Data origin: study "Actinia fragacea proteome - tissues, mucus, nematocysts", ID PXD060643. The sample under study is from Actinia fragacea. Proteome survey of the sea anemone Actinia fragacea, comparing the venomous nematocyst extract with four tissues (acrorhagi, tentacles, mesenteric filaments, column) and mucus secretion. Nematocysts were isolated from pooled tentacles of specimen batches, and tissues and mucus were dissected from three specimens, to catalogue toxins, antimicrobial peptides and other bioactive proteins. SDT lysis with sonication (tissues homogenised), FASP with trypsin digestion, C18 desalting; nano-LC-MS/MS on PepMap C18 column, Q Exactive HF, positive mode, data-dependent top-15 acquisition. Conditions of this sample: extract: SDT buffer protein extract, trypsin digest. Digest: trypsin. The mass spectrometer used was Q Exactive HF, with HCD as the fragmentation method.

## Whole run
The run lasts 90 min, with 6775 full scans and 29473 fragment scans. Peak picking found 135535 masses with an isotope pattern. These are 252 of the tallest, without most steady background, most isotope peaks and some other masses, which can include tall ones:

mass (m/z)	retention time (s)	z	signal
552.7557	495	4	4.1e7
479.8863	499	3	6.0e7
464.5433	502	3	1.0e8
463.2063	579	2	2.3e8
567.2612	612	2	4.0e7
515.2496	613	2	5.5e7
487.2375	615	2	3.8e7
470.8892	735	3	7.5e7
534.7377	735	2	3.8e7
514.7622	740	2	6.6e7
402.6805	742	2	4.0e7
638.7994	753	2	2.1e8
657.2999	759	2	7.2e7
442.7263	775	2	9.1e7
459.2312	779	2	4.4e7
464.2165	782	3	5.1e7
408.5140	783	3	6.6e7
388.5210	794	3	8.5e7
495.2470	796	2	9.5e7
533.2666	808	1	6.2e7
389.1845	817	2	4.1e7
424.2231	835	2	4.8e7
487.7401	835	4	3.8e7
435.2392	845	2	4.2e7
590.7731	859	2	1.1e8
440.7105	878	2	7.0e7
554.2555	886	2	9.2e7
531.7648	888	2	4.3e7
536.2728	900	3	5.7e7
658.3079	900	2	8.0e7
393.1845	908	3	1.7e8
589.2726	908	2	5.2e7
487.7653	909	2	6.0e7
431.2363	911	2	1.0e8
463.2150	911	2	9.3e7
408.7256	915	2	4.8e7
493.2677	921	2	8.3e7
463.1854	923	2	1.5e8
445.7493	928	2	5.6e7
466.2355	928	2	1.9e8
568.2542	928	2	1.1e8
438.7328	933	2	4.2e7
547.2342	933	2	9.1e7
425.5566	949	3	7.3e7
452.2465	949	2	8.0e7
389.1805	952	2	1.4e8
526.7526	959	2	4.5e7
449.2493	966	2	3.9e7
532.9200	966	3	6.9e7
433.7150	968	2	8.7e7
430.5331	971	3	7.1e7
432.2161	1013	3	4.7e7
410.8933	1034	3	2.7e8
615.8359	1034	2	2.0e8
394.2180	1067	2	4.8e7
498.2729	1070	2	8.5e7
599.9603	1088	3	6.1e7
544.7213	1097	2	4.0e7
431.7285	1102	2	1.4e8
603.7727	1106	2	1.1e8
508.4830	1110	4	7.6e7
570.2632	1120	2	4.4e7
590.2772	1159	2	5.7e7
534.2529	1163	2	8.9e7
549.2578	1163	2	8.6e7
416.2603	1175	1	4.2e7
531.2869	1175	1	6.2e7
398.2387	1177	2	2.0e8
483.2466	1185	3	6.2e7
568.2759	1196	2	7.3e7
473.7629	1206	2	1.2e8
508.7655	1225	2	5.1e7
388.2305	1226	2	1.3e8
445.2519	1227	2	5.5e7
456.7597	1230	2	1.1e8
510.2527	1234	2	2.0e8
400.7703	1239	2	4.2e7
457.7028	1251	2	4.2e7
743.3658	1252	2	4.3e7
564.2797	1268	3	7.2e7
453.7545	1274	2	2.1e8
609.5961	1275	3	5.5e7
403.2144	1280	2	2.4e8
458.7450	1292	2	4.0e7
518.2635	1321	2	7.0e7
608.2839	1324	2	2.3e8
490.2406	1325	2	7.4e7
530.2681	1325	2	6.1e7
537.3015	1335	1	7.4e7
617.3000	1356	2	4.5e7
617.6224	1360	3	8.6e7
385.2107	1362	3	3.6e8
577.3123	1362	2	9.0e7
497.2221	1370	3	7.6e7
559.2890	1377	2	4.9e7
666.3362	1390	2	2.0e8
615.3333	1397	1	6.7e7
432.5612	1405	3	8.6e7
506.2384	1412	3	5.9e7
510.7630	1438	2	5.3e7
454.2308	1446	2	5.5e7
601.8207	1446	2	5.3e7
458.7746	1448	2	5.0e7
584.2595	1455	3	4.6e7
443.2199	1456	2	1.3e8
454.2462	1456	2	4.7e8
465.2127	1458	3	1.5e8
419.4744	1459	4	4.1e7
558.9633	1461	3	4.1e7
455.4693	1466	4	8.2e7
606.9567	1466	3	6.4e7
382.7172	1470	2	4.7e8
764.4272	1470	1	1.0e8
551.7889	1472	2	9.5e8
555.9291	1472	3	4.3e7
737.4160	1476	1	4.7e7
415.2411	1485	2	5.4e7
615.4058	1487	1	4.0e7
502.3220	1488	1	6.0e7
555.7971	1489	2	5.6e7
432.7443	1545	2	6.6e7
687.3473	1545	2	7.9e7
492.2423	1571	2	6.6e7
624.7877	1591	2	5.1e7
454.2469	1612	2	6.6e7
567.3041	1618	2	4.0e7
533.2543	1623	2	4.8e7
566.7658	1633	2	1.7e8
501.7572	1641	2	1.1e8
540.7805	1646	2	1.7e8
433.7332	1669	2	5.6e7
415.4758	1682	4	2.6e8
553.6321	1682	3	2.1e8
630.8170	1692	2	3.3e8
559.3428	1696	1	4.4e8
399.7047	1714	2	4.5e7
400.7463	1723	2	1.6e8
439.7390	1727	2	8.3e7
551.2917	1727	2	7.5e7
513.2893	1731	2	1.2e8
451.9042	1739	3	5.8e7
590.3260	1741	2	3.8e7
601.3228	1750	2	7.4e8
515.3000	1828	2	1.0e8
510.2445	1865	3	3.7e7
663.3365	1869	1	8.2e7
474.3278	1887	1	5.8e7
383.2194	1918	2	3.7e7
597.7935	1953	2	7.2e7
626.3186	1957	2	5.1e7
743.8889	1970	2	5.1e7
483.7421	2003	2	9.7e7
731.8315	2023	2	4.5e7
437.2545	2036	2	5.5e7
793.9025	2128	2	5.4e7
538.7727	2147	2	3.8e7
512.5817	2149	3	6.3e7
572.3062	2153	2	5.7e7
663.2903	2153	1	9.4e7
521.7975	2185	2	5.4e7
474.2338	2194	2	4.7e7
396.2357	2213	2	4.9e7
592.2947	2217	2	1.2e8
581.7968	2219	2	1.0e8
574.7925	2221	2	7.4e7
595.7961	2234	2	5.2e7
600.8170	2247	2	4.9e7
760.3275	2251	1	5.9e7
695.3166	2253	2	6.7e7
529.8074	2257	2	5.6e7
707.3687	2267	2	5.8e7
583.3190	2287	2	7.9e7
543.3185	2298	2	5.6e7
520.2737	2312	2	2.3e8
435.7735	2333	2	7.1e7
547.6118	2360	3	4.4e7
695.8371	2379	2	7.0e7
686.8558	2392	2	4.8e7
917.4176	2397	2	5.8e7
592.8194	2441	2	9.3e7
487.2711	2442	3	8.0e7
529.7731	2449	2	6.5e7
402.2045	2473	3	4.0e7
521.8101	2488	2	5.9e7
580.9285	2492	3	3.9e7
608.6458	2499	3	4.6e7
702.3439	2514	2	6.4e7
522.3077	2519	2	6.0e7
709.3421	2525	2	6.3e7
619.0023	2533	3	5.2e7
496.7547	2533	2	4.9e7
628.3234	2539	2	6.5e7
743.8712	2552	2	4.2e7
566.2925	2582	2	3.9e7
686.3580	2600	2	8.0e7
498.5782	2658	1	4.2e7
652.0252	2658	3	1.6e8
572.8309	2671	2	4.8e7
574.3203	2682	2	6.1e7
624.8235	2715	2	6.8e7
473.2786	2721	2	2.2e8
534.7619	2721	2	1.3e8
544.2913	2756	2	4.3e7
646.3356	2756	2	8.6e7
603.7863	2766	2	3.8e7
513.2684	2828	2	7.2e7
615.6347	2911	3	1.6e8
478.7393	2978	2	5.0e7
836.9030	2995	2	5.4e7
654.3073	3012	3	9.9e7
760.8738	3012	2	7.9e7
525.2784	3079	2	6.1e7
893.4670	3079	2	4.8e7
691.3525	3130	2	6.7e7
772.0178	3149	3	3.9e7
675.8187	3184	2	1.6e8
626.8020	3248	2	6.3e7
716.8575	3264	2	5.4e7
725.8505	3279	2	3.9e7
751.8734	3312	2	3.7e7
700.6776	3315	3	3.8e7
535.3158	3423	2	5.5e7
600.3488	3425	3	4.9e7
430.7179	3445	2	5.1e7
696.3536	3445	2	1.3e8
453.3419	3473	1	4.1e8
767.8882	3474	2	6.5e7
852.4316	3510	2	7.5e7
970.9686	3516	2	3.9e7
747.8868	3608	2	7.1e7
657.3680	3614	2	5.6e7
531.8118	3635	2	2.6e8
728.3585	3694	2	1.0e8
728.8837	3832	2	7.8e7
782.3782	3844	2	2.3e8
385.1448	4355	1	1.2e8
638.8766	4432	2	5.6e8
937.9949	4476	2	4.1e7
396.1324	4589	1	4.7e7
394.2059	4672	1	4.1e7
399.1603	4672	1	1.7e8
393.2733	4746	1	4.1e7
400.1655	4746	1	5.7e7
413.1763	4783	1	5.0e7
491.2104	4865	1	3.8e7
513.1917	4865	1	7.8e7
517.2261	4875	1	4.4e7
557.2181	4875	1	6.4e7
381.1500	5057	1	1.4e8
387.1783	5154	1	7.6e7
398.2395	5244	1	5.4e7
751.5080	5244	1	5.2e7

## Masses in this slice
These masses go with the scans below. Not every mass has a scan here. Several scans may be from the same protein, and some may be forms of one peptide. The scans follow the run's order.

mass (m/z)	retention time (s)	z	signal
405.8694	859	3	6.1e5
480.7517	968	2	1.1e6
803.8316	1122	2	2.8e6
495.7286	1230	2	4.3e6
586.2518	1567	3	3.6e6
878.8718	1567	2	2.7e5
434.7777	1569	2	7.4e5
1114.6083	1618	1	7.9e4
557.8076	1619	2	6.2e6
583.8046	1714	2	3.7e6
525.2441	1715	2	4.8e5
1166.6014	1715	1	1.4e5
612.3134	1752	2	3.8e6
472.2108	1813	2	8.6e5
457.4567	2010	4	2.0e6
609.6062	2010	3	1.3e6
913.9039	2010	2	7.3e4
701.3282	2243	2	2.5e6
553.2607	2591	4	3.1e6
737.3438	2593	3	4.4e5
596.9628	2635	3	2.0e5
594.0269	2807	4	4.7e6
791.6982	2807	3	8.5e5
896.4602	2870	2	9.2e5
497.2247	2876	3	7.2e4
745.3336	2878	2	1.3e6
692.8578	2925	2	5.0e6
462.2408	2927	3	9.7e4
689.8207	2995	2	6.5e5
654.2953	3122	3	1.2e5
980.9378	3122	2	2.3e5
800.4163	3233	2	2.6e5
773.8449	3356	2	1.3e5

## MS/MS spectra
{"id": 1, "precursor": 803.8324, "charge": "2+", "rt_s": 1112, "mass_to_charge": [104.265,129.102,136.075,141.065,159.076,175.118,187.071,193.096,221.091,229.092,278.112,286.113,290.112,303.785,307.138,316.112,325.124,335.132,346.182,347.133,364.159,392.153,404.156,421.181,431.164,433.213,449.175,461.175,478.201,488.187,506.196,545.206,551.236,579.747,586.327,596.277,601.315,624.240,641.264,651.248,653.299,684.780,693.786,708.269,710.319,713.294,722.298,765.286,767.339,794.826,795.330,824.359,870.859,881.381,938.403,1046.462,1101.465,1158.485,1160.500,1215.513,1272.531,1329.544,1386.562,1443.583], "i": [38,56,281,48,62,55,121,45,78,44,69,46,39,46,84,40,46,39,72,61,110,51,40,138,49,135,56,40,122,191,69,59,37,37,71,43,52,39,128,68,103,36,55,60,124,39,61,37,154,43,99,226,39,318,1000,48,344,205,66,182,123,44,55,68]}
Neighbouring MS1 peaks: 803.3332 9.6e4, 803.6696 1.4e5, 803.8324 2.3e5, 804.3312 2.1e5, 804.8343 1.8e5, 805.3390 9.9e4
Fragment matches: y1 175.12, y4 346.18, y7 653.30, y8 710.32, y9 767.34, y10 824.36, y13 1101.47, y13++ 551.24, y14 1158.49, y14++ 579.75, y15 1215.51, y16 1272.53, b4 335.13, b5 392.15, b6 449.18, b7 506.20, b6-H2O 431.16, b7-H2O 488.19, b8-H2O 545.21, b10-H2O 765.29, a4 307.14, a5 364.16, a6 421.18, a7 478.20, precursor-H2O++ 794.83, int. GY-CO 193.10, int. GY 221.09, int. GGGG 229.09, int. GGY 278.11, Imm-Y 136.08
Hits:
- GGGYGGGGGYGGGSGYGGGR 0.90
- GGGYGGGGYGGGGSGYGGGR 0.05
Protein: Glycine-rich RNA-binding protein-like isoform X1 (LOC116299049, A0A6P8I4P7, Actinia tenebrosa)

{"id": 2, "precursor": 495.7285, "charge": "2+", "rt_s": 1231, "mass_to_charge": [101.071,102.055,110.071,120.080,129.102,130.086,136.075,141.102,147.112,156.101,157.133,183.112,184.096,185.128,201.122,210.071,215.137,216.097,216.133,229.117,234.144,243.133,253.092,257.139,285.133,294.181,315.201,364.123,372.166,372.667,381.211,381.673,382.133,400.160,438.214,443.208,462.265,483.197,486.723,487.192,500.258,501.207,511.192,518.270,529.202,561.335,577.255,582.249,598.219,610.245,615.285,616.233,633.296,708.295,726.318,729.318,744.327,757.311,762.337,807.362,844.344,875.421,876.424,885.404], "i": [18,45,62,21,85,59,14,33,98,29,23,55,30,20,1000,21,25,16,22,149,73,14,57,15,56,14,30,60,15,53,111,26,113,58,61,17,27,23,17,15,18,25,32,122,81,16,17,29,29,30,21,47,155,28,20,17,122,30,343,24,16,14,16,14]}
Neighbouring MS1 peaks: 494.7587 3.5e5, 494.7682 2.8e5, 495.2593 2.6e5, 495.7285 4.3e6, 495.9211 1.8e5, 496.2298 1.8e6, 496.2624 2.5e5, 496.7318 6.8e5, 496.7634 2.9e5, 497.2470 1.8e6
Fragment matches: y1 147.11, y2 234.14, y3 381.21, y4 518.27, y5 633.30, y6 762.34, y6++ 381.67, y7 875.42, y7++ 438.21, b2 229.12, b5 610.25, b6 757.31, b7 844.34, y1-H2O 129.10, y1-NH3 130.09, y2-H2O 216.13, y4-H2O 500.26, y5-H2O 615.29, y6-H2O 744.33, y6-H2O++ 372.67, a2 201.12, a5 582.25, a6 729.32, precursor-H2O++ 486.72, int. LE-CO 215.14, int. LE 243.13, int. DH 253.09, int. HF-CO 257.14, int. HF 285.13, int. EDH-H2O 364.12, int. HFS 372.17, int. EDH 382.13, int. DHF 400.16, int. DHFS 487.19, int. EDHF 529.20, Imm-E 102.06, Imm-H 110.07, Imm-F 120.08
Hits:
- DLEDHFSK 0.99
Protein: Glycine-rich RNA-binding protein-like isoform X1 (LOC116299049, A0A6P8I4P7, Actinia tenebrosa)

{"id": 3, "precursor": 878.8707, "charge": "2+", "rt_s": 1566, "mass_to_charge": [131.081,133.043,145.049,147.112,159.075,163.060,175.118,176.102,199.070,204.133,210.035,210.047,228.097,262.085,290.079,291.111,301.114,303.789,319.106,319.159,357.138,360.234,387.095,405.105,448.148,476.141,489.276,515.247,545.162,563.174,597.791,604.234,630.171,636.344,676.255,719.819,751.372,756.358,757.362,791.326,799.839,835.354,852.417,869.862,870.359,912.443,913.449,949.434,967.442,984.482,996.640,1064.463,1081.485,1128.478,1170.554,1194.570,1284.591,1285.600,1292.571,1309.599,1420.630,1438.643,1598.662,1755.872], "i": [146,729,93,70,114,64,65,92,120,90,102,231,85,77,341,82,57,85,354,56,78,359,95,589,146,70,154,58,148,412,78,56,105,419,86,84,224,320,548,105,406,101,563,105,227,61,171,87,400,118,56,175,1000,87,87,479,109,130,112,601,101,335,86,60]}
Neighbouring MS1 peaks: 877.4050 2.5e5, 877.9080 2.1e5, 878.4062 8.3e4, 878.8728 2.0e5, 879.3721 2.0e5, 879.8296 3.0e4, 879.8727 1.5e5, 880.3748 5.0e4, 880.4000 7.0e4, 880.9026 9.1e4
Fragment matches: y1 147.11, y3 360.23, y4 489.28, y5 636.34, y6 751.37, y7 852.42, y8 967.44, y9 1081.49, y10 1194.57, y10++ 597.79, y11 1309.60, y12 1438.64, y12++ 719.82, y13 1598.66, y13++ 799.84, y14++ 835.35, b2 159.08, b3 319.11, b4 448.15, b5 563.17, b6 676.26, y8-H2O 949.43, y9-NH3 1064.46, y11-NH3 1292.57, y12-H2O 1420.63, y13-NH3++ 791.33, b5-H2O 545.16, a2 131.08, a3 291.11, precursor-H2O++ 869.86, precursor-NH3++ 870.36, int. C[Carbamidomethyl]E-CO 262.09, int. C[Carbamidomethyl]E 290.08, int. C[Carbamidomethyl]ED-H2O 387.10, int. C[Carbamidomethyl]ED 405.11, int. AC[Carbamidomethyl]ED 476.14, Imm-C(cam) 133.04
Hits:
- SAC[Carbamidomethyl]EDLNDTDFEGRK 0.99
Protein: Glycine-rich RNA-binding protein-like isoform X1 (LOC116299049, A0A6P8I4P7, Actinia tenebrosa)

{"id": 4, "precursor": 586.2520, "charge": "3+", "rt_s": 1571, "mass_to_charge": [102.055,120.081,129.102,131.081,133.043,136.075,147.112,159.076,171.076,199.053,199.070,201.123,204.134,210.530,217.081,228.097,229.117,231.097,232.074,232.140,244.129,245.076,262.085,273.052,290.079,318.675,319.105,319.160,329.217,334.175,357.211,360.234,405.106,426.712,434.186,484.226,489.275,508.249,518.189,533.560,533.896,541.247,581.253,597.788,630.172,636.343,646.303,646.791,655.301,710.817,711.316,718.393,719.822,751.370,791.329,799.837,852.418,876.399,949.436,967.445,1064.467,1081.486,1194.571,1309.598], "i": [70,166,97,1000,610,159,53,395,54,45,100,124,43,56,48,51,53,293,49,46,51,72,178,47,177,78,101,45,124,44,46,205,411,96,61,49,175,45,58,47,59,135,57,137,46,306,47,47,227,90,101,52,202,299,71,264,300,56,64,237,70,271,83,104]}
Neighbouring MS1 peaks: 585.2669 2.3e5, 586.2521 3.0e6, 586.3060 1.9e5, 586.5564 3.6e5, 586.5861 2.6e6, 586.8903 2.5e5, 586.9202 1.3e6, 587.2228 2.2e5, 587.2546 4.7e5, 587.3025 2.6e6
The same neutral mass as scan 3, at another charge and at about the same time. Shared peaks include that scan's y7, y8, y9, y10, y10++, y11, y12++ and y13++.
Fragment matches: y1 147.11, y3 360.23, y4 489.28, y5 636.34, y5++ 318.68, y6 751.37, y7 852.42, y7++ 426.71, y8 967.45, y8++ 484.23, y9 1081.49, y9++ 541.25, y10 1194.57, y10++ 597.79, y11 1309.60, y11++ 655.30, y12++ 719.82, y13++ 799.84, y13+++ 533.56, b2 159.08, b3 319.11, y1-H2O 129.10, y8-H2O 949.44, y9-NH3 1064.47, y11-NH3++ 646.79, y12-H2O++ 710.82, y12-NH3++ 711.32, y13-NH3++ 791.33, a2 131.08, int. DT-H2O 199.07, int. DL-CO 201.12, int. DT 217.08, int. DL 229.12, int. AC[Carbamidomethyl] 232.07, int. ED 245.08, int. C[Carbamidomethyl]E-CO 262.09, int. C[Carbamidomethyl]E 290.08, int. C[Carbamidomethyl]ED 405.11, int. C[Carbamidomethyl]EDL 518.19, Imm-E 102.06, Imm-F 120.08, Imm-C(cam) 133.04, y13+++ iso1 533.90
Hits:
- SAC[Carbamidomethyl]EDLNDTDFEGRK 0.99
Protein: Glycine-rich RNA-binding protein-like isoform X1 (LOC116299049, A0A6P8I4P7, Actinia tenebrosa)

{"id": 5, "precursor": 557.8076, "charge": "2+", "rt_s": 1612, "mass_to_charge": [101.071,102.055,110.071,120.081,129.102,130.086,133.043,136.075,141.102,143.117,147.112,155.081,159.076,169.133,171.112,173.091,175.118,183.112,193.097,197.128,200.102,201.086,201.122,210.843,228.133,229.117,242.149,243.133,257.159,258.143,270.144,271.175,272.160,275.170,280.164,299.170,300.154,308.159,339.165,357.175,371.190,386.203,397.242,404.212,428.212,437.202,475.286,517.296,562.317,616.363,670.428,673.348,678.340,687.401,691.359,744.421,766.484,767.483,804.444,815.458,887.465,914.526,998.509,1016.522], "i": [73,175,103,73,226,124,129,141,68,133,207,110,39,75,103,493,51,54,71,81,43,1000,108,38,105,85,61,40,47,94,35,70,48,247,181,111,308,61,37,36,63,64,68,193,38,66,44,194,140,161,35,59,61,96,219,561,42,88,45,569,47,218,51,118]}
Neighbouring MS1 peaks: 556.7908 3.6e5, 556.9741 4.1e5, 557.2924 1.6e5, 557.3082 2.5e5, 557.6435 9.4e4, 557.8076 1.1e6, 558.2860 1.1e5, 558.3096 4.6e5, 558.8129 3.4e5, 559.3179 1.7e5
Fragment matches: y1 147.11, y3 275.17, y4 404.21, y5 517.30, y6 616.36, y7 687.40, y8 744.42, y9 815.46, y10 914.53, b2 201.09, b3 300.15, b4 371.19, b5 428.21, y1-H2O 129.10, y1-NH3 130.09, y2-NH3 201.12, y3-H2O 257.16, y3-NH3 258.14, y4-H2O 386.20, a2 173.09, a3 272.16, int. VA-CO 143.12, int. VA 171.11, int. AGA 200.10, int. VAG 228.13, int. EV 229.12, int. IE 243.13, int. VAGA 299.17, int. EVAG 357.18, Imm-E 102.06
Hits:
- AEVAGAVIEGAK 0.99
Protein: DELTA-actitoxin-Afr1b (P0DUW8, Actinia fragacea)

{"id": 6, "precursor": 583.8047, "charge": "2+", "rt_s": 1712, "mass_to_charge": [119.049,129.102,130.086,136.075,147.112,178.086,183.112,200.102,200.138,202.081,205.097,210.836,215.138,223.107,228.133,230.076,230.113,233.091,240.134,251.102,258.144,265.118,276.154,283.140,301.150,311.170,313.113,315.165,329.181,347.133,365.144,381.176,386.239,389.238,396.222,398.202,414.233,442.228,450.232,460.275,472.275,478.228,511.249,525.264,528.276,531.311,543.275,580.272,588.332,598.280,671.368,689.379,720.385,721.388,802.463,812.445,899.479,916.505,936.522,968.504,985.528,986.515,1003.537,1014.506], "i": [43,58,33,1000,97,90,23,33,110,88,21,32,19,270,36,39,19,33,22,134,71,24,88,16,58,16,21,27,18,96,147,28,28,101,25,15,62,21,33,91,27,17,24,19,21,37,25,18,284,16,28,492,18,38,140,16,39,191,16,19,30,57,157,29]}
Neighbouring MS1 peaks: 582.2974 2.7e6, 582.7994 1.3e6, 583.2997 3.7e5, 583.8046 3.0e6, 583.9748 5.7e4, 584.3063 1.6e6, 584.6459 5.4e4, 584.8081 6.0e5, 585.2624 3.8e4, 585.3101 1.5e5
Fragment matches: y1 147.11, y2 276.15, y3 389.24, y4 460.28, y5 531.31, y6 588.33, y7 689.38, y8 802.46, y9 916.51, y10 1003.54, b2 251.10, b3 365.14, b4 478.23, y1-H2O 129.10, y1-NH3 130.09, y2-H2O 258.14, y7-H2O 671.37, y9-NH3 899.48, y10-H2O 985.53, y10-NH3 986.52, b2-H2O 233.09, b3-H2O 347.13, a2 223.11, a4 450.23, int. GAA 200.10, int. NL-CO 200.14, int. SN 202.08, int. LT 215.14, int. NL 228.13, int. TGA 230.11, int. TGAA 301.15, int. NLT-H2O 311.17, int. SNL 315.17, int. NLT 329.18, Imm-Y 136.08
Hits:
- YSNLTGAALEK 0.99
Protein: Calmodulin-like (LOC116300054, A0A6P8IDX1, Actinia tenebrosa)

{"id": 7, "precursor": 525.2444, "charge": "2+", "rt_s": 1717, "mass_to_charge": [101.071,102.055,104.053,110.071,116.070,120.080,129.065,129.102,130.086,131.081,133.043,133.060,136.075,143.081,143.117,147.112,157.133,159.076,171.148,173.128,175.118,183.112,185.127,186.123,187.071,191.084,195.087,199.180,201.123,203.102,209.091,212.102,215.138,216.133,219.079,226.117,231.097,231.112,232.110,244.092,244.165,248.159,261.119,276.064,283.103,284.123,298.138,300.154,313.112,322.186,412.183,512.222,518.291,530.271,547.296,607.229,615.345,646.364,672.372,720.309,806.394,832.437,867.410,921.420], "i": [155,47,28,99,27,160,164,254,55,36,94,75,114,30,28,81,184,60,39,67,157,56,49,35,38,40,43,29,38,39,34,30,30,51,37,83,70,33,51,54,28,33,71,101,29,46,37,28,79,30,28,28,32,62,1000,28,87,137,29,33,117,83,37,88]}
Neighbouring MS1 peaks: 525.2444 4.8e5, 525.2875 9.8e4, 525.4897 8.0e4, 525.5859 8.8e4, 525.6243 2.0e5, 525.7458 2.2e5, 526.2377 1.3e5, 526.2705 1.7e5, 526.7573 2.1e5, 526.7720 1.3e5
Fragment matches: y1 175.12, y2 322.19, y4 547.30, y5 646.36, y6 806.39, y7 921.42, b2 129.07, b3 244.09, y4-NH3 530.27, a2 101.07, int. AD-CO 159.08, int. AD 187.07, int. PQ 226.12, int. DC[Carbamidomethyl] 276.06, Imm-F 120.08, Imm-C(cam) 133.04
Hits:
- GADC[Carbamidomethyl]VPQFR 0.99
Protein: Mitochondrial intermembrane space import and assembly protein 40-A-like (LOC116305941, A0A6P8J0Z3, Actinia tenebrosa)

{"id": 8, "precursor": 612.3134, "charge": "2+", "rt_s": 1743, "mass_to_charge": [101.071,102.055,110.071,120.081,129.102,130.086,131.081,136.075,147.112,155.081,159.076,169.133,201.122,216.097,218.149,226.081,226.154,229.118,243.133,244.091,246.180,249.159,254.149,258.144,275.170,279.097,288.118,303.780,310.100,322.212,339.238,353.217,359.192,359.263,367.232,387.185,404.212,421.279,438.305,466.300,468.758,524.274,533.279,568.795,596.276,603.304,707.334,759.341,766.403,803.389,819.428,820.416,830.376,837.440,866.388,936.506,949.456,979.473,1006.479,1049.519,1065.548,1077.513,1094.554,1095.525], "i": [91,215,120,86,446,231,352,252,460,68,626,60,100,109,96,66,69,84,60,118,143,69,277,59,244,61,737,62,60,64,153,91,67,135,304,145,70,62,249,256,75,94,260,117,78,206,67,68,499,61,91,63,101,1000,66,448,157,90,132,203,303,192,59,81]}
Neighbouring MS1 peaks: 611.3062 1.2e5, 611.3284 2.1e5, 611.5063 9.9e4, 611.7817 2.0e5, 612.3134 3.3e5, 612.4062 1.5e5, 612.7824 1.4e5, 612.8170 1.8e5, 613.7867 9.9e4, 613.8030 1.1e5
Fragment matches: no ion series assigned
Hits: no confident match

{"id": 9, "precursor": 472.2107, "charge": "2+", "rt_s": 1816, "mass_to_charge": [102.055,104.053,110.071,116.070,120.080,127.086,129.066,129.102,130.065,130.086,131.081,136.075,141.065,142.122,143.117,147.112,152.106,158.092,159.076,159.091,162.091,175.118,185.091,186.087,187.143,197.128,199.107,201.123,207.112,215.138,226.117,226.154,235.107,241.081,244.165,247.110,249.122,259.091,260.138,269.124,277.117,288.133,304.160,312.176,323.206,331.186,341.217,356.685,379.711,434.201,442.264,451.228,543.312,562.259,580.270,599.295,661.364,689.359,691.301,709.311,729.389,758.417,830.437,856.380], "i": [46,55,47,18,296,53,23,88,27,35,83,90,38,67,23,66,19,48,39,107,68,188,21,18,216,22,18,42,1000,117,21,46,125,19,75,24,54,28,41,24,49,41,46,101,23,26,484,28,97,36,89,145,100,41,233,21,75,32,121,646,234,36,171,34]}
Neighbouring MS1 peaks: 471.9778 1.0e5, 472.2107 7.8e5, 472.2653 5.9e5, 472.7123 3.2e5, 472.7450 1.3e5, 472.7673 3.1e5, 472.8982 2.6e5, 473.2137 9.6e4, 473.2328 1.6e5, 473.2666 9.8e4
Fragment matches: y1 175.12, y2 304.16, y3 451.23, y4 580.27, y5 709.31, y6 856.38, b2 235.11, y1-NH3 158.09, y3-NH3 434.20, y4-H2O 562.26, y5-H2O 691.30, a2 207.11, int. EE-H2O 241.08, int. FE-CO 249.12, int. EE 259.09, int. FE 277.12, Imm-E 102.06, Imm-F 120.08
Hits:
- SFEEFER 0.99
Protein: Calmodulin-like (LOC116300054, A0A6P8IDX1, Actinia tenebrosa)

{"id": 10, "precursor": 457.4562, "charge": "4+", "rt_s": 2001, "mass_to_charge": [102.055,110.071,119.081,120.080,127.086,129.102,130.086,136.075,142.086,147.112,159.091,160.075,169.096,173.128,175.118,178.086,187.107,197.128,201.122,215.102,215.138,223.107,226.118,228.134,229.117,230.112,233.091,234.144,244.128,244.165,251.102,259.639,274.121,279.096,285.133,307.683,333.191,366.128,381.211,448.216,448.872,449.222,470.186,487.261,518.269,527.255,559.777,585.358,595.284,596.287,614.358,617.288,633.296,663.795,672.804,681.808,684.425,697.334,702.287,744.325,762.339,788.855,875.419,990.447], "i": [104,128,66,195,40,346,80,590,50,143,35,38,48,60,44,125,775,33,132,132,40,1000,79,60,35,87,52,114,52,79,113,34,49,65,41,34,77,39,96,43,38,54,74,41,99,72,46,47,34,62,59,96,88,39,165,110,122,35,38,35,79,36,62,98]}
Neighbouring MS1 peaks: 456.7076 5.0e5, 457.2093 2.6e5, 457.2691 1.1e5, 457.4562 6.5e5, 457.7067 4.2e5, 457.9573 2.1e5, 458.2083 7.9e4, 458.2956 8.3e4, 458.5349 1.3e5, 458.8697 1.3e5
Against scan 2, the neutral mass is about 836.35 Da heavier. Shared peaks include scan 2's y1, y2, y3, y4, y5, y6 and y7.
Fragment matches: y1 147.11, y2 234.14, y3 381.21, y4 518.27, y4++ 259.64, y5 633.30, y6 762.34, y7 875.42, y8 990.45, y9++ 559.78, y10++ 617.29, y11++ 681.81, y13++ 788.86, b2 251.10, b3 366.13, y1-H2O 129.10, y1-NH3 130.09, y6-H2O 744.33, y11-H2O++ 672.80, b2-H2O 233.09, a2 223.11, int. DV-CO 187.11, int. VE-CO 201.12, int. DV 215.10, int. VE 229.12, int. DK 244.13, int. YD 279.10, int. HF 285.13, Imm-E 102.06, Imm-H 110.07, Imm-F 120.08, Imm-Y 136.08
Hits:
- SYDVEDKDLEDHFSK 0.99
Protein: Glycine-rich RNA-binding protein-like isoform X1 (LOC116299049, A0A6P8I4P7, Actinia tenebrosa)

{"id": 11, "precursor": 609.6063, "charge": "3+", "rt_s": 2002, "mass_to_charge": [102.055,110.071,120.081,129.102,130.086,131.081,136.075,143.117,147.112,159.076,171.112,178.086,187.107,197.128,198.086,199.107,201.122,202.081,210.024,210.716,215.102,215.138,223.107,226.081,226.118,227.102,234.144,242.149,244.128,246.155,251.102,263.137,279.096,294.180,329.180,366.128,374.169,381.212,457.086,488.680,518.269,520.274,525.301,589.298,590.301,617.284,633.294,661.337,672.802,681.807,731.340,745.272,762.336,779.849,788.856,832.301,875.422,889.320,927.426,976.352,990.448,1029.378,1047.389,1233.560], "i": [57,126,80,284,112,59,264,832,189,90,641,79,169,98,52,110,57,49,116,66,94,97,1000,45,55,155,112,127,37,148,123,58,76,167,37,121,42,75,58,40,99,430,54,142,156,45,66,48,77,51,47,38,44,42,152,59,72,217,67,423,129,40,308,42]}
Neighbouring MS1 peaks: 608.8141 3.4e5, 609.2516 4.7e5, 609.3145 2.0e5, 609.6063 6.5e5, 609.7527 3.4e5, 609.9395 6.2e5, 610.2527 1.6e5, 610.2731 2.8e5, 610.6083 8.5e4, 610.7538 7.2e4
The same neutral mass as scan 10, in a different charge state and at about the same time. Recurring here: that scan's y4, y5, y6, y7, y8, y10++, y11++ and y13++.
Fragment matches: y1 147.11, y2 234.14, y3 381.21, y4 518.27, y5 633.29, y6 762.34, y7 875.42, y8 990.45, y10 1233.56, y10++ 617.28, y11++ 681.81, y12++ 731.34, y13++ 788.86, b2 251.10, b3 366.13, y1-H2O 129.10, y1-NH3 130.09, y11-H2O++ 672.80, y13-H2O++ 779.85, a2 223.11, Imm-E 102.06, Imm-H 110.07, Imm-F 120.08, Imm-Y 136.08
Hits:
- SYDVEDKDLEDHFSK 0.99
Protein: Glycine-rich RNA-binding protein-like isoform X1 (LOC116299049, A0A6P8I4P7, Actinia tenebrosa)

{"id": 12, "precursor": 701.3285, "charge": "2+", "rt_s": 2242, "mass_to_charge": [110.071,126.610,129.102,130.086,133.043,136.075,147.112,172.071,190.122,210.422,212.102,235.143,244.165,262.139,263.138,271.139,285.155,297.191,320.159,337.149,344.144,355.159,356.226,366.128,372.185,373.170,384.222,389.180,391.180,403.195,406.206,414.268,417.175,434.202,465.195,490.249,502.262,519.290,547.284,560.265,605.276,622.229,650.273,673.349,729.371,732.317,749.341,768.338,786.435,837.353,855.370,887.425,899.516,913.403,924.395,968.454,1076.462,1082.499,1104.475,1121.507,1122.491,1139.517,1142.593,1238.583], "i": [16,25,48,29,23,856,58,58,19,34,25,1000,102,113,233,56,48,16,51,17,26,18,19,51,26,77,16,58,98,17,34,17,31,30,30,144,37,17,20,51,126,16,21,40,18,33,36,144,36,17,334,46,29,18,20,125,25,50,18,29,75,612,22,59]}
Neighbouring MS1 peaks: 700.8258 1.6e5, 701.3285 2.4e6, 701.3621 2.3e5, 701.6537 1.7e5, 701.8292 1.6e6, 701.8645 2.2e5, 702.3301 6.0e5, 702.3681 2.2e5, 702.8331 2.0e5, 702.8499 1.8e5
Fragment matches: y1 147.11, y2 262.14, y3 391.18, y4 490.25, y5 605.28, y6 768.34, y7 855.37, y8 968.45, y9 1082.50, y10 1139.52, y11 1238.58, b2 263.14, b3 320.16, b4 434.20, b5 547.28, y1-H2O 129.10, y1-NH3 130.09, y3-H2O 373.17, y7-H2O 837.35, y10-H2O 1121.51, b4-NH3 417.18, a2 235.14, a4 406.21, a5 519.29, int. GN 172.07, int. VGN 271.14, int. GNL 285.16, int. DVE 344.14, int. SYD 366.13, int. GNLS 372.19, int. VGNL 384.22, int. SYDV 465.20, Imm-Y 136.08
Hits:
- YVGNLSYDVEDK 0.99
Protein: Glycine-rich RNA-binding protein-like isoform X1 (LOC116299049, A0A6P8I4P7, Actinia tenebrosa)

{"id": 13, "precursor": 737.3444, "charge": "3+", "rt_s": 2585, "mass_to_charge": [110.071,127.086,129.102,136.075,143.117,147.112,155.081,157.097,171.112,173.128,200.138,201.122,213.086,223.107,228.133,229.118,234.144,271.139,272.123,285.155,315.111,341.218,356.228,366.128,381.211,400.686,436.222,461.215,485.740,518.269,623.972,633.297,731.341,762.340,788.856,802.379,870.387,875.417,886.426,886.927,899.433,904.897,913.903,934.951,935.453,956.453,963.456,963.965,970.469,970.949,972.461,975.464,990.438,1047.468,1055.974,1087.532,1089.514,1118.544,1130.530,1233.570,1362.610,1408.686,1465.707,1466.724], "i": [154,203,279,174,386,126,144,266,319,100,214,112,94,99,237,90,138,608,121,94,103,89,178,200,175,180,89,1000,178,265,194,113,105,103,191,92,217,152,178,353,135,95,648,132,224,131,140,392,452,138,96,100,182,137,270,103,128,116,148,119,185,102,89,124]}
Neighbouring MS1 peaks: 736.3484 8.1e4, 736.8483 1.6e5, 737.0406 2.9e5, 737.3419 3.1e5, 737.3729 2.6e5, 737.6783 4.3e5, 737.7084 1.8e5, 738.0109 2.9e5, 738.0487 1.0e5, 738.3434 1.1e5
Against scan 11, the neutral mass is about 383.21 Da heavier. Recurring here: scan 11's y4, y5, y6, y7, y8, y10, y12++ and y13++.
Fragment matches: y1 147.11, y2 234.14, y3 381.21, y4 518.27, y5 633.30, y6 762.34, y7 875.42, y8 990.44, y9 1118.54, y10 1233.57, y11 1362.61, y12++ 731.34, y13++ 788.86, y14++ 870.39, y15++ 913.90, y18++ 1055.97, b2 157.10, b3 271.14, y15-H2O++ 904.90, y18-NH3++ 1047.47, a2 129.10, int. GNL 285.16, int. SYD 366.13, Imm-H 110.07, Imm-Y 136.08
Hits:
- VGNLSYDVEDKDLEDHFSK 0.99
Protein: Glycine-rich RNA-binding protein-like isoform X1 (LOC116299049, A0A6P8I4P7, Actinia tenebrosa)

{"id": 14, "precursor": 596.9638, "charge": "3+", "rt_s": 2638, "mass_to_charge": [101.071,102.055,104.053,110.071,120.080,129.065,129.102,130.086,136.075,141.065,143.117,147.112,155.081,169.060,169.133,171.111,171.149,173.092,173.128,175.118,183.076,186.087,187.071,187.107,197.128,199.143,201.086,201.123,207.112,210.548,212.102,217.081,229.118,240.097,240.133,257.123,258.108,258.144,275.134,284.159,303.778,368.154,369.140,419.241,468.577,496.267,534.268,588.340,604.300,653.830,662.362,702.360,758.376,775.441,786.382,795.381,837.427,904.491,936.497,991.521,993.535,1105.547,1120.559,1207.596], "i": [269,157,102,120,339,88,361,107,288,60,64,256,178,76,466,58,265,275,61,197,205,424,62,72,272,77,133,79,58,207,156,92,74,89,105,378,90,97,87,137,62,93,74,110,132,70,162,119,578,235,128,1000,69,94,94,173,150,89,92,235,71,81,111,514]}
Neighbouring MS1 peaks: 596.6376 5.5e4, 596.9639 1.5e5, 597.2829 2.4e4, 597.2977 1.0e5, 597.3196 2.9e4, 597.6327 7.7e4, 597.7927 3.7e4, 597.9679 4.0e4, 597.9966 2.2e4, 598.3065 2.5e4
Fragment matches: y1 175.12, y3 419.24, y4 534.27, y5 662.36, y6 775.44, y7 904.49, y8 991.52, y8++ 496.27, y9 1120.56, y10 1207.60, y10++ 604.30, y11++ 653.83, y12++ 702.36, b2 201.09, b3 258.11, y14-NH3++ 786.38, b2-H2O 183.08, b3-H2O 240.10, b4-H2O 368.15, b4-NH3 369.14, a1 102.06, a2 173.09, int. AG 129.07, int. PV-CO 169.13, int. GQ 186.09, int. VS 187.11, int. PV 197.13, int. SE 217.08, int. AGQ 257.12, int. PVS 284.16, Imm-Q 101.07, Imm-M 104.05
Hits:
- EAGQPVSESELKDMIR 0.99
Protein: Calmodulin-like (LOC116300054, A0A6P8IDX1, Actinia tenebrosa)

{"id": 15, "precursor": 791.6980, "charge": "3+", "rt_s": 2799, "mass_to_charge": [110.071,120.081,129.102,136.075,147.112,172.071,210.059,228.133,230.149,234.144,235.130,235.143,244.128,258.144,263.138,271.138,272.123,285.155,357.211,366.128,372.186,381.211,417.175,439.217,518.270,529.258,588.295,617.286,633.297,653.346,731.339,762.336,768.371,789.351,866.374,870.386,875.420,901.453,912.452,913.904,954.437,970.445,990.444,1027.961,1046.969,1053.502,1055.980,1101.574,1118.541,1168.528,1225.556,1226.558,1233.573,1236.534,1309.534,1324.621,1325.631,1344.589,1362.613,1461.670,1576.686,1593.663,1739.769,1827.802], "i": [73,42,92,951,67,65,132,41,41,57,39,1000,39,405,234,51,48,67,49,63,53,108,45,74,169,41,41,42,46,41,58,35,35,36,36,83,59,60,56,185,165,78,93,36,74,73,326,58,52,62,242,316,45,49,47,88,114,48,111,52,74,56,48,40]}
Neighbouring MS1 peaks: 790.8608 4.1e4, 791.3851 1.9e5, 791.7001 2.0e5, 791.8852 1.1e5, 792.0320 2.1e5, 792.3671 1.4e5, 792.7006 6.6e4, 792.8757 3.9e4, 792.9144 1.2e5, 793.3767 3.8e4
Against scan 13, the neutral mass is about 163.06 Da heavier. Recurring here: that scan's y8, y9, y10, y11, y12++, y14++, y15++ and y18++.
Fragment matches: y1 147.11, y2 234.14, y3 381.21, y4 518.27, y5 633.30, y6 762.34, y7 875.42, y8 990.44, y9 1118.54, y10 1233.57, y10++ 617.29, y11 1362.61, y12 1461.67, y12++ 731.34, y13 1576.69, y14 1739.77, y14++ 870.39, y15++ 913.90, y16++ 970.45, y18++ 1055.98, b2 263.14, y1-H2O 129.10, y11-H2O 1344.59, y18-H2O++ 1046.97, b4-NH3 417.18, a2 235.14, int. GN 172.07, int. NL 228.13, int. DK 244.13, int. VGN 271.14, int. GNL 285.16, int. KDL 357.21, int. SYD 366.13, int. GNLS 372.19, Imm-H 110.07, Imm-F 120.08, Imm-Y 136.08
Hits:
- YVGNLSYDVEDKDLEDHFSK 0.99
Protein: Glycine-rich RNA-binding protein-like isoform X1 (LOC116299049, A0A6P8I4P7, Actinia tenebrosa)

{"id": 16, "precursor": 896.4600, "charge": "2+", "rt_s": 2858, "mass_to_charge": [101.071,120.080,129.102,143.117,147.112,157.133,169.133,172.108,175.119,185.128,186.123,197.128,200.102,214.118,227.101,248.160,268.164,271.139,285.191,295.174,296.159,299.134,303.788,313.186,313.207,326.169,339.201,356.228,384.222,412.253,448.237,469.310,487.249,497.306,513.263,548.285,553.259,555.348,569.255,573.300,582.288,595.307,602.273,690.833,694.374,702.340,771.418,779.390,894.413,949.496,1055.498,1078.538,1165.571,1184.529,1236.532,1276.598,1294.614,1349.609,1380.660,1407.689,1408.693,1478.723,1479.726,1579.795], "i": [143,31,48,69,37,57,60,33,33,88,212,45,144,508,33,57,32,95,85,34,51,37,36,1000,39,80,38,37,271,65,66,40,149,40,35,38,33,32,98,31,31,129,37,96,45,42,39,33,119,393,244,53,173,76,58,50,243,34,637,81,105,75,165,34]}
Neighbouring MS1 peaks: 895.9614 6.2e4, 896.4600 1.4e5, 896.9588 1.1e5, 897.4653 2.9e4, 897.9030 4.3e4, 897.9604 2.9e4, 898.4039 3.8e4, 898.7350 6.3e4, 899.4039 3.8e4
Fragment matches: y1 175.12, y9 1165.57, y10 1294.61, y11 1407.69, y12 1478.72, b2 185.13, b3 313.19, b4 384.22, b5 497.31, y10-H2O 1276.60, b3-H2O 295.17, b3-NH3 296.16, a2 157.13, a3 285.19, a4 356.23, a5 469.31, int. AQA 271.14, Imm-Q 101.07, y11 iso1 1408.69, y12 iso1 1479.73
Hits:
- LAQALEMENVM[Oxidation]LEKR with an M+1 precursor 0.45
- LAQALEM[Oxidation]ENVMLEKR with an M+1 precursor 0.45
Protein: Uncharacterized protein LOC116306087 (LOC116306087, A0A6P8J2X4, Actinia tenebrosa)

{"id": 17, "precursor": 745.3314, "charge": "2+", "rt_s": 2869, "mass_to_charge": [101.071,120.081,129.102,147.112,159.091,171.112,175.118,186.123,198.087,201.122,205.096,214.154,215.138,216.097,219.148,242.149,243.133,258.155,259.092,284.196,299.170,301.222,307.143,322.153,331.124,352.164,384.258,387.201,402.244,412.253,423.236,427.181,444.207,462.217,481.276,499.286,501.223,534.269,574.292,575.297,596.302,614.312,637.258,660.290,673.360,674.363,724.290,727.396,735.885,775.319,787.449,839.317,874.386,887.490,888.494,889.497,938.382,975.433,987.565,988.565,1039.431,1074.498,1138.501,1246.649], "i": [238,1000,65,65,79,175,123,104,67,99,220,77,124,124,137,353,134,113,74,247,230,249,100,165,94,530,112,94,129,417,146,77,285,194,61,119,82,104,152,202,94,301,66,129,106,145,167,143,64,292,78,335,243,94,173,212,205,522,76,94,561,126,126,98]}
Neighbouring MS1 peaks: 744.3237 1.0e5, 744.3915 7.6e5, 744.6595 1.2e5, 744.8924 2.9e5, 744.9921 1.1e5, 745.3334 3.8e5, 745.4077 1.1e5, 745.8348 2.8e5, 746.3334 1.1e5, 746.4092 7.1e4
Fragment matches: y1 175.12, y2 322.15, y5 637.26, y6 724.29, y7 839.32, y8 938.38, y9 1039.43, y10 1138.50, b2 205.10, b3 352.16, y2-CH4SO 258.16, y6-CH4SO 660.29, y7-CH4SO 775.32, y8-CH4SO 874.39, y9-CH4SO 975.43, y10-CH4SO 1074.50, b5-H2O 534.27, Imm-F 120.08
Hits:
- FGFVTVDSAEDM[Oxidation]R 0.99
Protein: Glycine-rich RNA-binding protein-like isoform X1 (LOC116299049, A0A6P8I4P7, Actinia tenebrosa)

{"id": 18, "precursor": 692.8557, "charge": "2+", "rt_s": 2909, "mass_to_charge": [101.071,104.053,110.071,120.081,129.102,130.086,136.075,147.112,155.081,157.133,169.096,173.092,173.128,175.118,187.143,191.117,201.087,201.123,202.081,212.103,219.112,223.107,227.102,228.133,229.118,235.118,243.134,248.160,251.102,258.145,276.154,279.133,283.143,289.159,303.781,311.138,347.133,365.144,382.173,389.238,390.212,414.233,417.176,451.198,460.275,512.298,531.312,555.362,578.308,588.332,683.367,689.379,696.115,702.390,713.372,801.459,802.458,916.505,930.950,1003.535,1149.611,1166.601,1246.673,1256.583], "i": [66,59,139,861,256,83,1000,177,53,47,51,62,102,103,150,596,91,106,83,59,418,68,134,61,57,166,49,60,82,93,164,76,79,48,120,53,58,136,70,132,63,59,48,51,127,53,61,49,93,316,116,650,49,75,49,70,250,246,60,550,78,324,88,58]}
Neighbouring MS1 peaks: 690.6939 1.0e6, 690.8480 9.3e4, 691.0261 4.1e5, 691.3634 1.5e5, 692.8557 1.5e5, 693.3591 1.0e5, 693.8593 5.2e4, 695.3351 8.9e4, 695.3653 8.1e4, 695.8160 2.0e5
Against scan 6, this peptide measures about 218.10 Da heavier. Recurring here: scan 6's y3, y4, y5, y6, y7, y8, y9 and y10.
Fragment matches: y1 147.11, y2 276.15, y3 389.24, y4 460.28, y5 531.31, y6 588.33, y7 689.38, y8 802.46, y9 916.51, y10 1003.54, y11 1166.60, b2 219.11, b3 382.17, y1-H2O 129.10, y1-NH3 130.09, y2-H2O 258.15, b4-H2O 451.20, a2 191.12, int. SN 202.08, int. YS-CO 223.11, int. NL 228.13, int. LE 243.13, int. YS 251.10, int. FY-CO 283.14, int. FY 311.14, int. YSN-H2O 347.13, int. YSN 365.14, Imm-F 120.08, Imm-Y 136.08
Hits:
- AFYSNLTGAALEK 0.99
Protein: Calmodulin-like (LOC116300054, A0A6P8IDX1, Actinia tenebrosa)

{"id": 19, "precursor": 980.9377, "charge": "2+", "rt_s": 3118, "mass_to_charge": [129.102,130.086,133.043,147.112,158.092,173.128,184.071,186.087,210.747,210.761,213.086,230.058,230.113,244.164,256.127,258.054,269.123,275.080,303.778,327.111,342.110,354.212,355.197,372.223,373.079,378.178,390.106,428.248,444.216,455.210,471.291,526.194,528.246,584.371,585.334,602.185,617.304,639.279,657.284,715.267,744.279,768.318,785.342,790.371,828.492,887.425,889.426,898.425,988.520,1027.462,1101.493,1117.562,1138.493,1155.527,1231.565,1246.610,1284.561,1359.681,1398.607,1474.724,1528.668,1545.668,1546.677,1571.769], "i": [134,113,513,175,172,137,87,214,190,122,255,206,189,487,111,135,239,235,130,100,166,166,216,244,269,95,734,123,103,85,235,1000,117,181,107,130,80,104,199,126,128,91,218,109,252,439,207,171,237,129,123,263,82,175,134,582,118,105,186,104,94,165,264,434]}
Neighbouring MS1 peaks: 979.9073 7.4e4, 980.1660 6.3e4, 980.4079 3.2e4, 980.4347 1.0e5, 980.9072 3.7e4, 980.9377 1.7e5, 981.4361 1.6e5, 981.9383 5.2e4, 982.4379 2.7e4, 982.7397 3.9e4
Fragment matches: y1 147.11, y2 244.16, y3 372.22, y4 471.29, y5 584.37, y7 828.49, y8 988.52, y9 1117.56, y10 1246.61, y11 1359.68, y12 1474.72, y13 1571.77, b2 275.08, b3 390.11, b5 602.19, b6 715.27, y1-H2O 129.10, y1-NH3 130.09, y3-H2O 354.21, y3-NH3 355.20, b2-NH3 258.05, b3-NH3 373.08, a1 133.04, int. DP 213.09, int. PDIE 455.21, int. PFIVQ 585.33, int. PDIEEC[Carbamidomethyl] 744.28
Hits:
- C[Carbamidomethyl]NDPDIEEC[Carbamidomethyl]PFIVQPK 0.99
Protein: Ectonucleoside triphosphate diphosphohydrolase 1-like (LOC116307079, A0A6P8IZV8, Actinia tenebrosa)

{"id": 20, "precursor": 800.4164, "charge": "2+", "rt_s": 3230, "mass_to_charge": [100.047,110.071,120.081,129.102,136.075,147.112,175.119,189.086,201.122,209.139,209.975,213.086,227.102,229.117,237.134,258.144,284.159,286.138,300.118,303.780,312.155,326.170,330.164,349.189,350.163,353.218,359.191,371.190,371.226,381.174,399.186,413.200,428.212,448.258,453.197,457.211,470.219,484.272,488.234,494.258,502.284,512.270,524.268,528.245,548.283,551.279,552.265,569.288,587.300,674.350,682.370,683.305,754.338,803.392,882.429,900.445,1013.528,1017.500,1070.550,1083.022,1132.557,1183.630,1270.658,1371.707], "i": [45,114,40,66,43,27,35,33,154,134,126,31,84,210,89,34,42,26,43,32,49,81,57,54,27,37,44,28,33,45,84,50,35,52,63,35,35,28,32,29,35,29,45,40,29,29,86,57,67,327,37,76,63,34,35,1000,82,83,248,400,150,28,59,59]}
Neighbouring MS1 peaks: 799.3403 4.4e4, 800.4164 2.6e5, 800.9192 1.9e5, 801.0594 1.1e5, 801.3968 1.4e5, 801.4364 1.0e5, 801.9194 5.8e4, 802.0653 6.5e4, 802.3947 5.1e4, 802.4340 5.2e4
Fragment matches: y1 147.11, y3 349.19, y4 448.26, y6 674.35, y7 803.39, y8 900.45, y9 1013.53, y10 1070.55, y11 1183.63, y12 1270.66, y13 1371.71, b2 229.12, b3 330.16, b6 587.30, y1-H2O 129.10, y8-H2O 882.43, b3-H2O 312.16, b4-H2O 399.19, b5-H2O 512.27, b6-H2O 569.29, b7-H2O 682.37, a2 201.12, int. TS 189.09, int. PE 227.10, int. SLG 258.14, int. PEV 326.17, int. TSLG 359.19, int. SLGI 371.23, int. PEPE 453.20, int. PEVM 457.21, int. PEVMA 528.25, int. PEPEV 552.27, int. PEPEVM 683.31
Hits:
- VETSLGIPEPEVMAK 0.99
Protein: Protein FAM114A2-like (LOC116308794, A0A6P8J5Y7, Actinia tenebrosa)

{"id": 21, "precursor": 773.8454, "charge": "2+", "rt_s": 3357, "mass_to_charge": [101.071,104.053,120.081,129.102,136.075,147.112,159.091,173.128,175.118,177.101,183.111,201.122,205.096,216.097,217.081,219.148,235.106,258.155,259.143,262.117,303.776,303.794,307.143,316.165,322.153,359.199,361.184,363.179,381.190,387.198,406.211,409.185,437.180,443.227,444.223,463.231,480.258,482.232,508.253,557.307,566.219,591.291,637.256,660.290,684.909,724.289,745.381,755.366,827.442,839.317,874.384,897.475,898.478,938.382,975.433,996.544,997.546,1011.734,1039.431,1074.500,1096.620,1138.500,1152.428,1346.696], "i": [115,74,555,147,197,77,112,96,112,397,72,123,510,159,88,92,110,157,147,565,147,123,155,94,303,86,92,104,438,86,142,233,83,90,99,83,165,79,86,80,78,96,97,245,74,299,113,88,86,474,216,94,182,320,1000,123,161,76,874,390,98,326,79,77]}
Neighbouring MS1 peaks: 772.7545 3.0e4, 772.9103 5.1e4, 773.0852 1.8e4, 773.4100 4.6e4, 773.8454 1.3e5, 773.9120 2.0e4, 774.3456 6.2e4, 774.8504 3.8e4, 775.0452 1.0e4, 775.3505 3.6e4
Relative to scan 17, the neutral mass is about 57.03 Da heavier. Recurring here: that scan's y1, y2, y5, y6, y7, y8, y9 and y10. Shifted by that mass: that scan's b2 to 262.12 (b3 here), b3 to 409.19 (b4 here).
Fragment matches: y1 175.12, y2 322.15, y3 437.18, y4 566.22, y5 637.26, y6 724.29, y7 839.32, y8 938.38, y9 1039.43, y10 1138.50, b2 205.10, b3 262.12, b4 409.19, b5 508.25, y2-CH4SO 258.16, y6-CH4SO 660.29, y8-CH4SO 874.38, y9-CH4SO 975.43, y10-CH4SO 1074.50, b6-H2O 591.29, a2 177.10, a4 381.19, a5 480.26, int. VT-CO 173.13, int. VT-H2O 183.11, int. VT 201.12, Imm-M 104.05, Imm-F 120.08
Hits:
- GFGFVTVDSAEDM[Oxidation]R 0.99
Protein: Glycine-rich RNA-binding protein-like isoform X1 (LOC116299049, A0A6P8I4P7, Actinia tenebrosa)

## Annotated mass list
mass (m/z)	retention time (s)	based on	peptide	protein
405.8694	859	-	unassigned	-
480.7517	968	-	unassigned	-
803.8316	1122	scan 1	GGGYGGGGGYGGGSGYGGGR	Glycine-rich RNA-binding protein-like isoform X1 (A0A6P8I4P7)
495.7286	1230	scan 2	DLEDHFSK	Glycine-rich RNA-binding protein-like isoform X1 (A0A6P8I4P7)
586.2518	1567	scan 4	SAC[Carbamidomethyl]EDLNDTDFEGRK	Glycine-rich RNA-binding protein-like isoform X1 (A0A6P8I4P7)
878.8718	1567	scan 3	SAC[Carbamidomethyl]EDLNDTDFEGRK	Glycine-rich RNA-binding protein-like isoform X1 (A0A6P8I4P7)
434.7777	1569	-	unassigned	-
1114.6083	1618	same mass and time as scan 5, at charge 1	AEVAGAVIEGAK	DELTA-actitoxin-Afr1b (P0DUW8)
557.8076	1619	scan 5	AEVAGAVIEGAK	DELTA-actitoxin-Afr1b (P0DUW8)
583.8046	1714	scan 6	YSNLTGAALEK	Calmodulin-like (A0A6P8IDX1)
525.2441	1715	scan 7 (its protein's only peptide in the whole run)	GADC[Carbamidomethyl]VPQFR	Mitochondrial intermembrane space import and assembly protein 40-A-like (A0A6P8J0Z3) (rests on one peptide)
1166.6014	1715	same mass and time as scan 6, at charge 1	YSNLTGAALEK	Calmodulin-like (A0A6P8IDX1)
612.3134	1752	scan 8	unassigned	-
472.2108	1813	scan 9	SFEEFER	Calmodulin-like (A0A6P8IDX1)
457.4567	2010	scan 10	SYDVEDKDLEDHFSK	Glycine-rich RNA-binding protein-like isoform X1 (A0A6P8I4P7)
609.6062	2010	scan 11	SYDVEDKDLEDHFSK	Glycine-rich RNA-binding protein-like isoform X1 (A0A6P8I4P7)
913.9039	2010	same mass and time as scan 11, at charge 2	SYDVEDKDLEDHFSK	Glycine-rich RNA-binding protein-like isoform X1 (A0A6P8I4P7)
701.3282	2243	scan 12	YVGNLSYDVEDK	Glycine-rich RNA-binding protein-like isoform X1 (A0A6P8I4P7)
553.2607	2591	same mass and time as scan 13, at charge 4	VGNLSYDVEDKDLEDHFSK	Glycine-rich RNA-binding protein-like isoform X1 (A0A6P8I4P7)
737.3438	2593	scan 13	VGNLSYDVEDKDLEDHFSK	Glycine-rich RNA-binding protein-like isoform X1 (A0A6P8I4P7)
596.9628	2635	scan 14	EAGQPVSESELKDMIR	Calmodulin-like (A0A6P8IDX1)
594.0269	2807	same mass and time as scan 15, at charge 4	YVGNLSYDVEDKDLEDHFSK	Glycine-rich RNA-binding protein-like isoform X1 (A0A6P8I4P7)
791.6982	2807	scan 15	YVGNLSYDVEDKDLEDHFSK	Glycine-rich RNA-binding protein-like isoform X1 (A0A6P8I4P7)
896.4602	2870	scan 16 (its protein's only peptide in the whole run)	LAQALEMENVM[Oxidation]LEKR with an M+1 precursor (site uncertain)	Uncharacterized protein LOC116306087 (A0A6P8J2X4) (rests on one peptide)
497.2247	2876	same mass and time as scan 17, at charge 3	FGFVTVDSAEDM[Oxidation]R	Glycine-rich RNA-binding protein-like isoform X1 (A0A6P8I4P7)
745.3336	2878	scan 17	FGFVTVDSAEDM[Oxidation]R	Glycine-rich RNA-binding protein-like isoform X1 (A0A6P8I4P7)
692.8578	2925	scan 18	AFYSNLTGAALEK	Calmodulin-like (A0A6P8IDX1)
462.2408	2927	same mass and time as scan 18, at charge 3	AFYSNLTGAALEK	Calmodulin-like (A0A6P8IDX1)
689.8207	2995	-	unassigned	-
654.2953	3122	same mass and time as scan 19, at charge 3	C[Carbamidomethyl]NDPDIEEC[Carbamidomethyl]PFIVQPK	Ectonucleoside triphosphate diphosphohydrolase 1-like (A0A6P8IZV8)
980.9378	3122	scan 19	C[Carbamidomethyl]NDPDIEEC[Carbamidomethyl]PFIVQPK	Ectonucleoside triphosphate diphosphohydrolase 1-like (A0A6P8IZV8)
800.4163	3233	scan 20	VETSLGIPEPEVMAK	Protein FAM114A2-like (A0A6P8J5Y7)
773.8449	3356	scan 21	GFGFVTVDSAEDM[Oxidation]R	Glycine-rich RNA-binding protein-like isoform X1 (A0A6P8I4P7)

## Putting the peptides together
- Scans 1, 2, 3, 4, 10, 11, 12, 13, 15, 17 and 21: 9 peptides of Glycine-rich RNA-binding protein-like isoform X1 (LOC116299049, A0A6P8I4P7, Actinia tenebrosa). These scans cover residues 9-28, 47-75 and 125-144 of its 188 residues.
- Scans 6, 9, 14 and 18: 4 peptides of Calmodulin-like (LOC116300054, A0A6P8IDX1, Actinia tenebrosa). These scans cover residues 39-54, 112-124 and 142-148 of its 155 residues.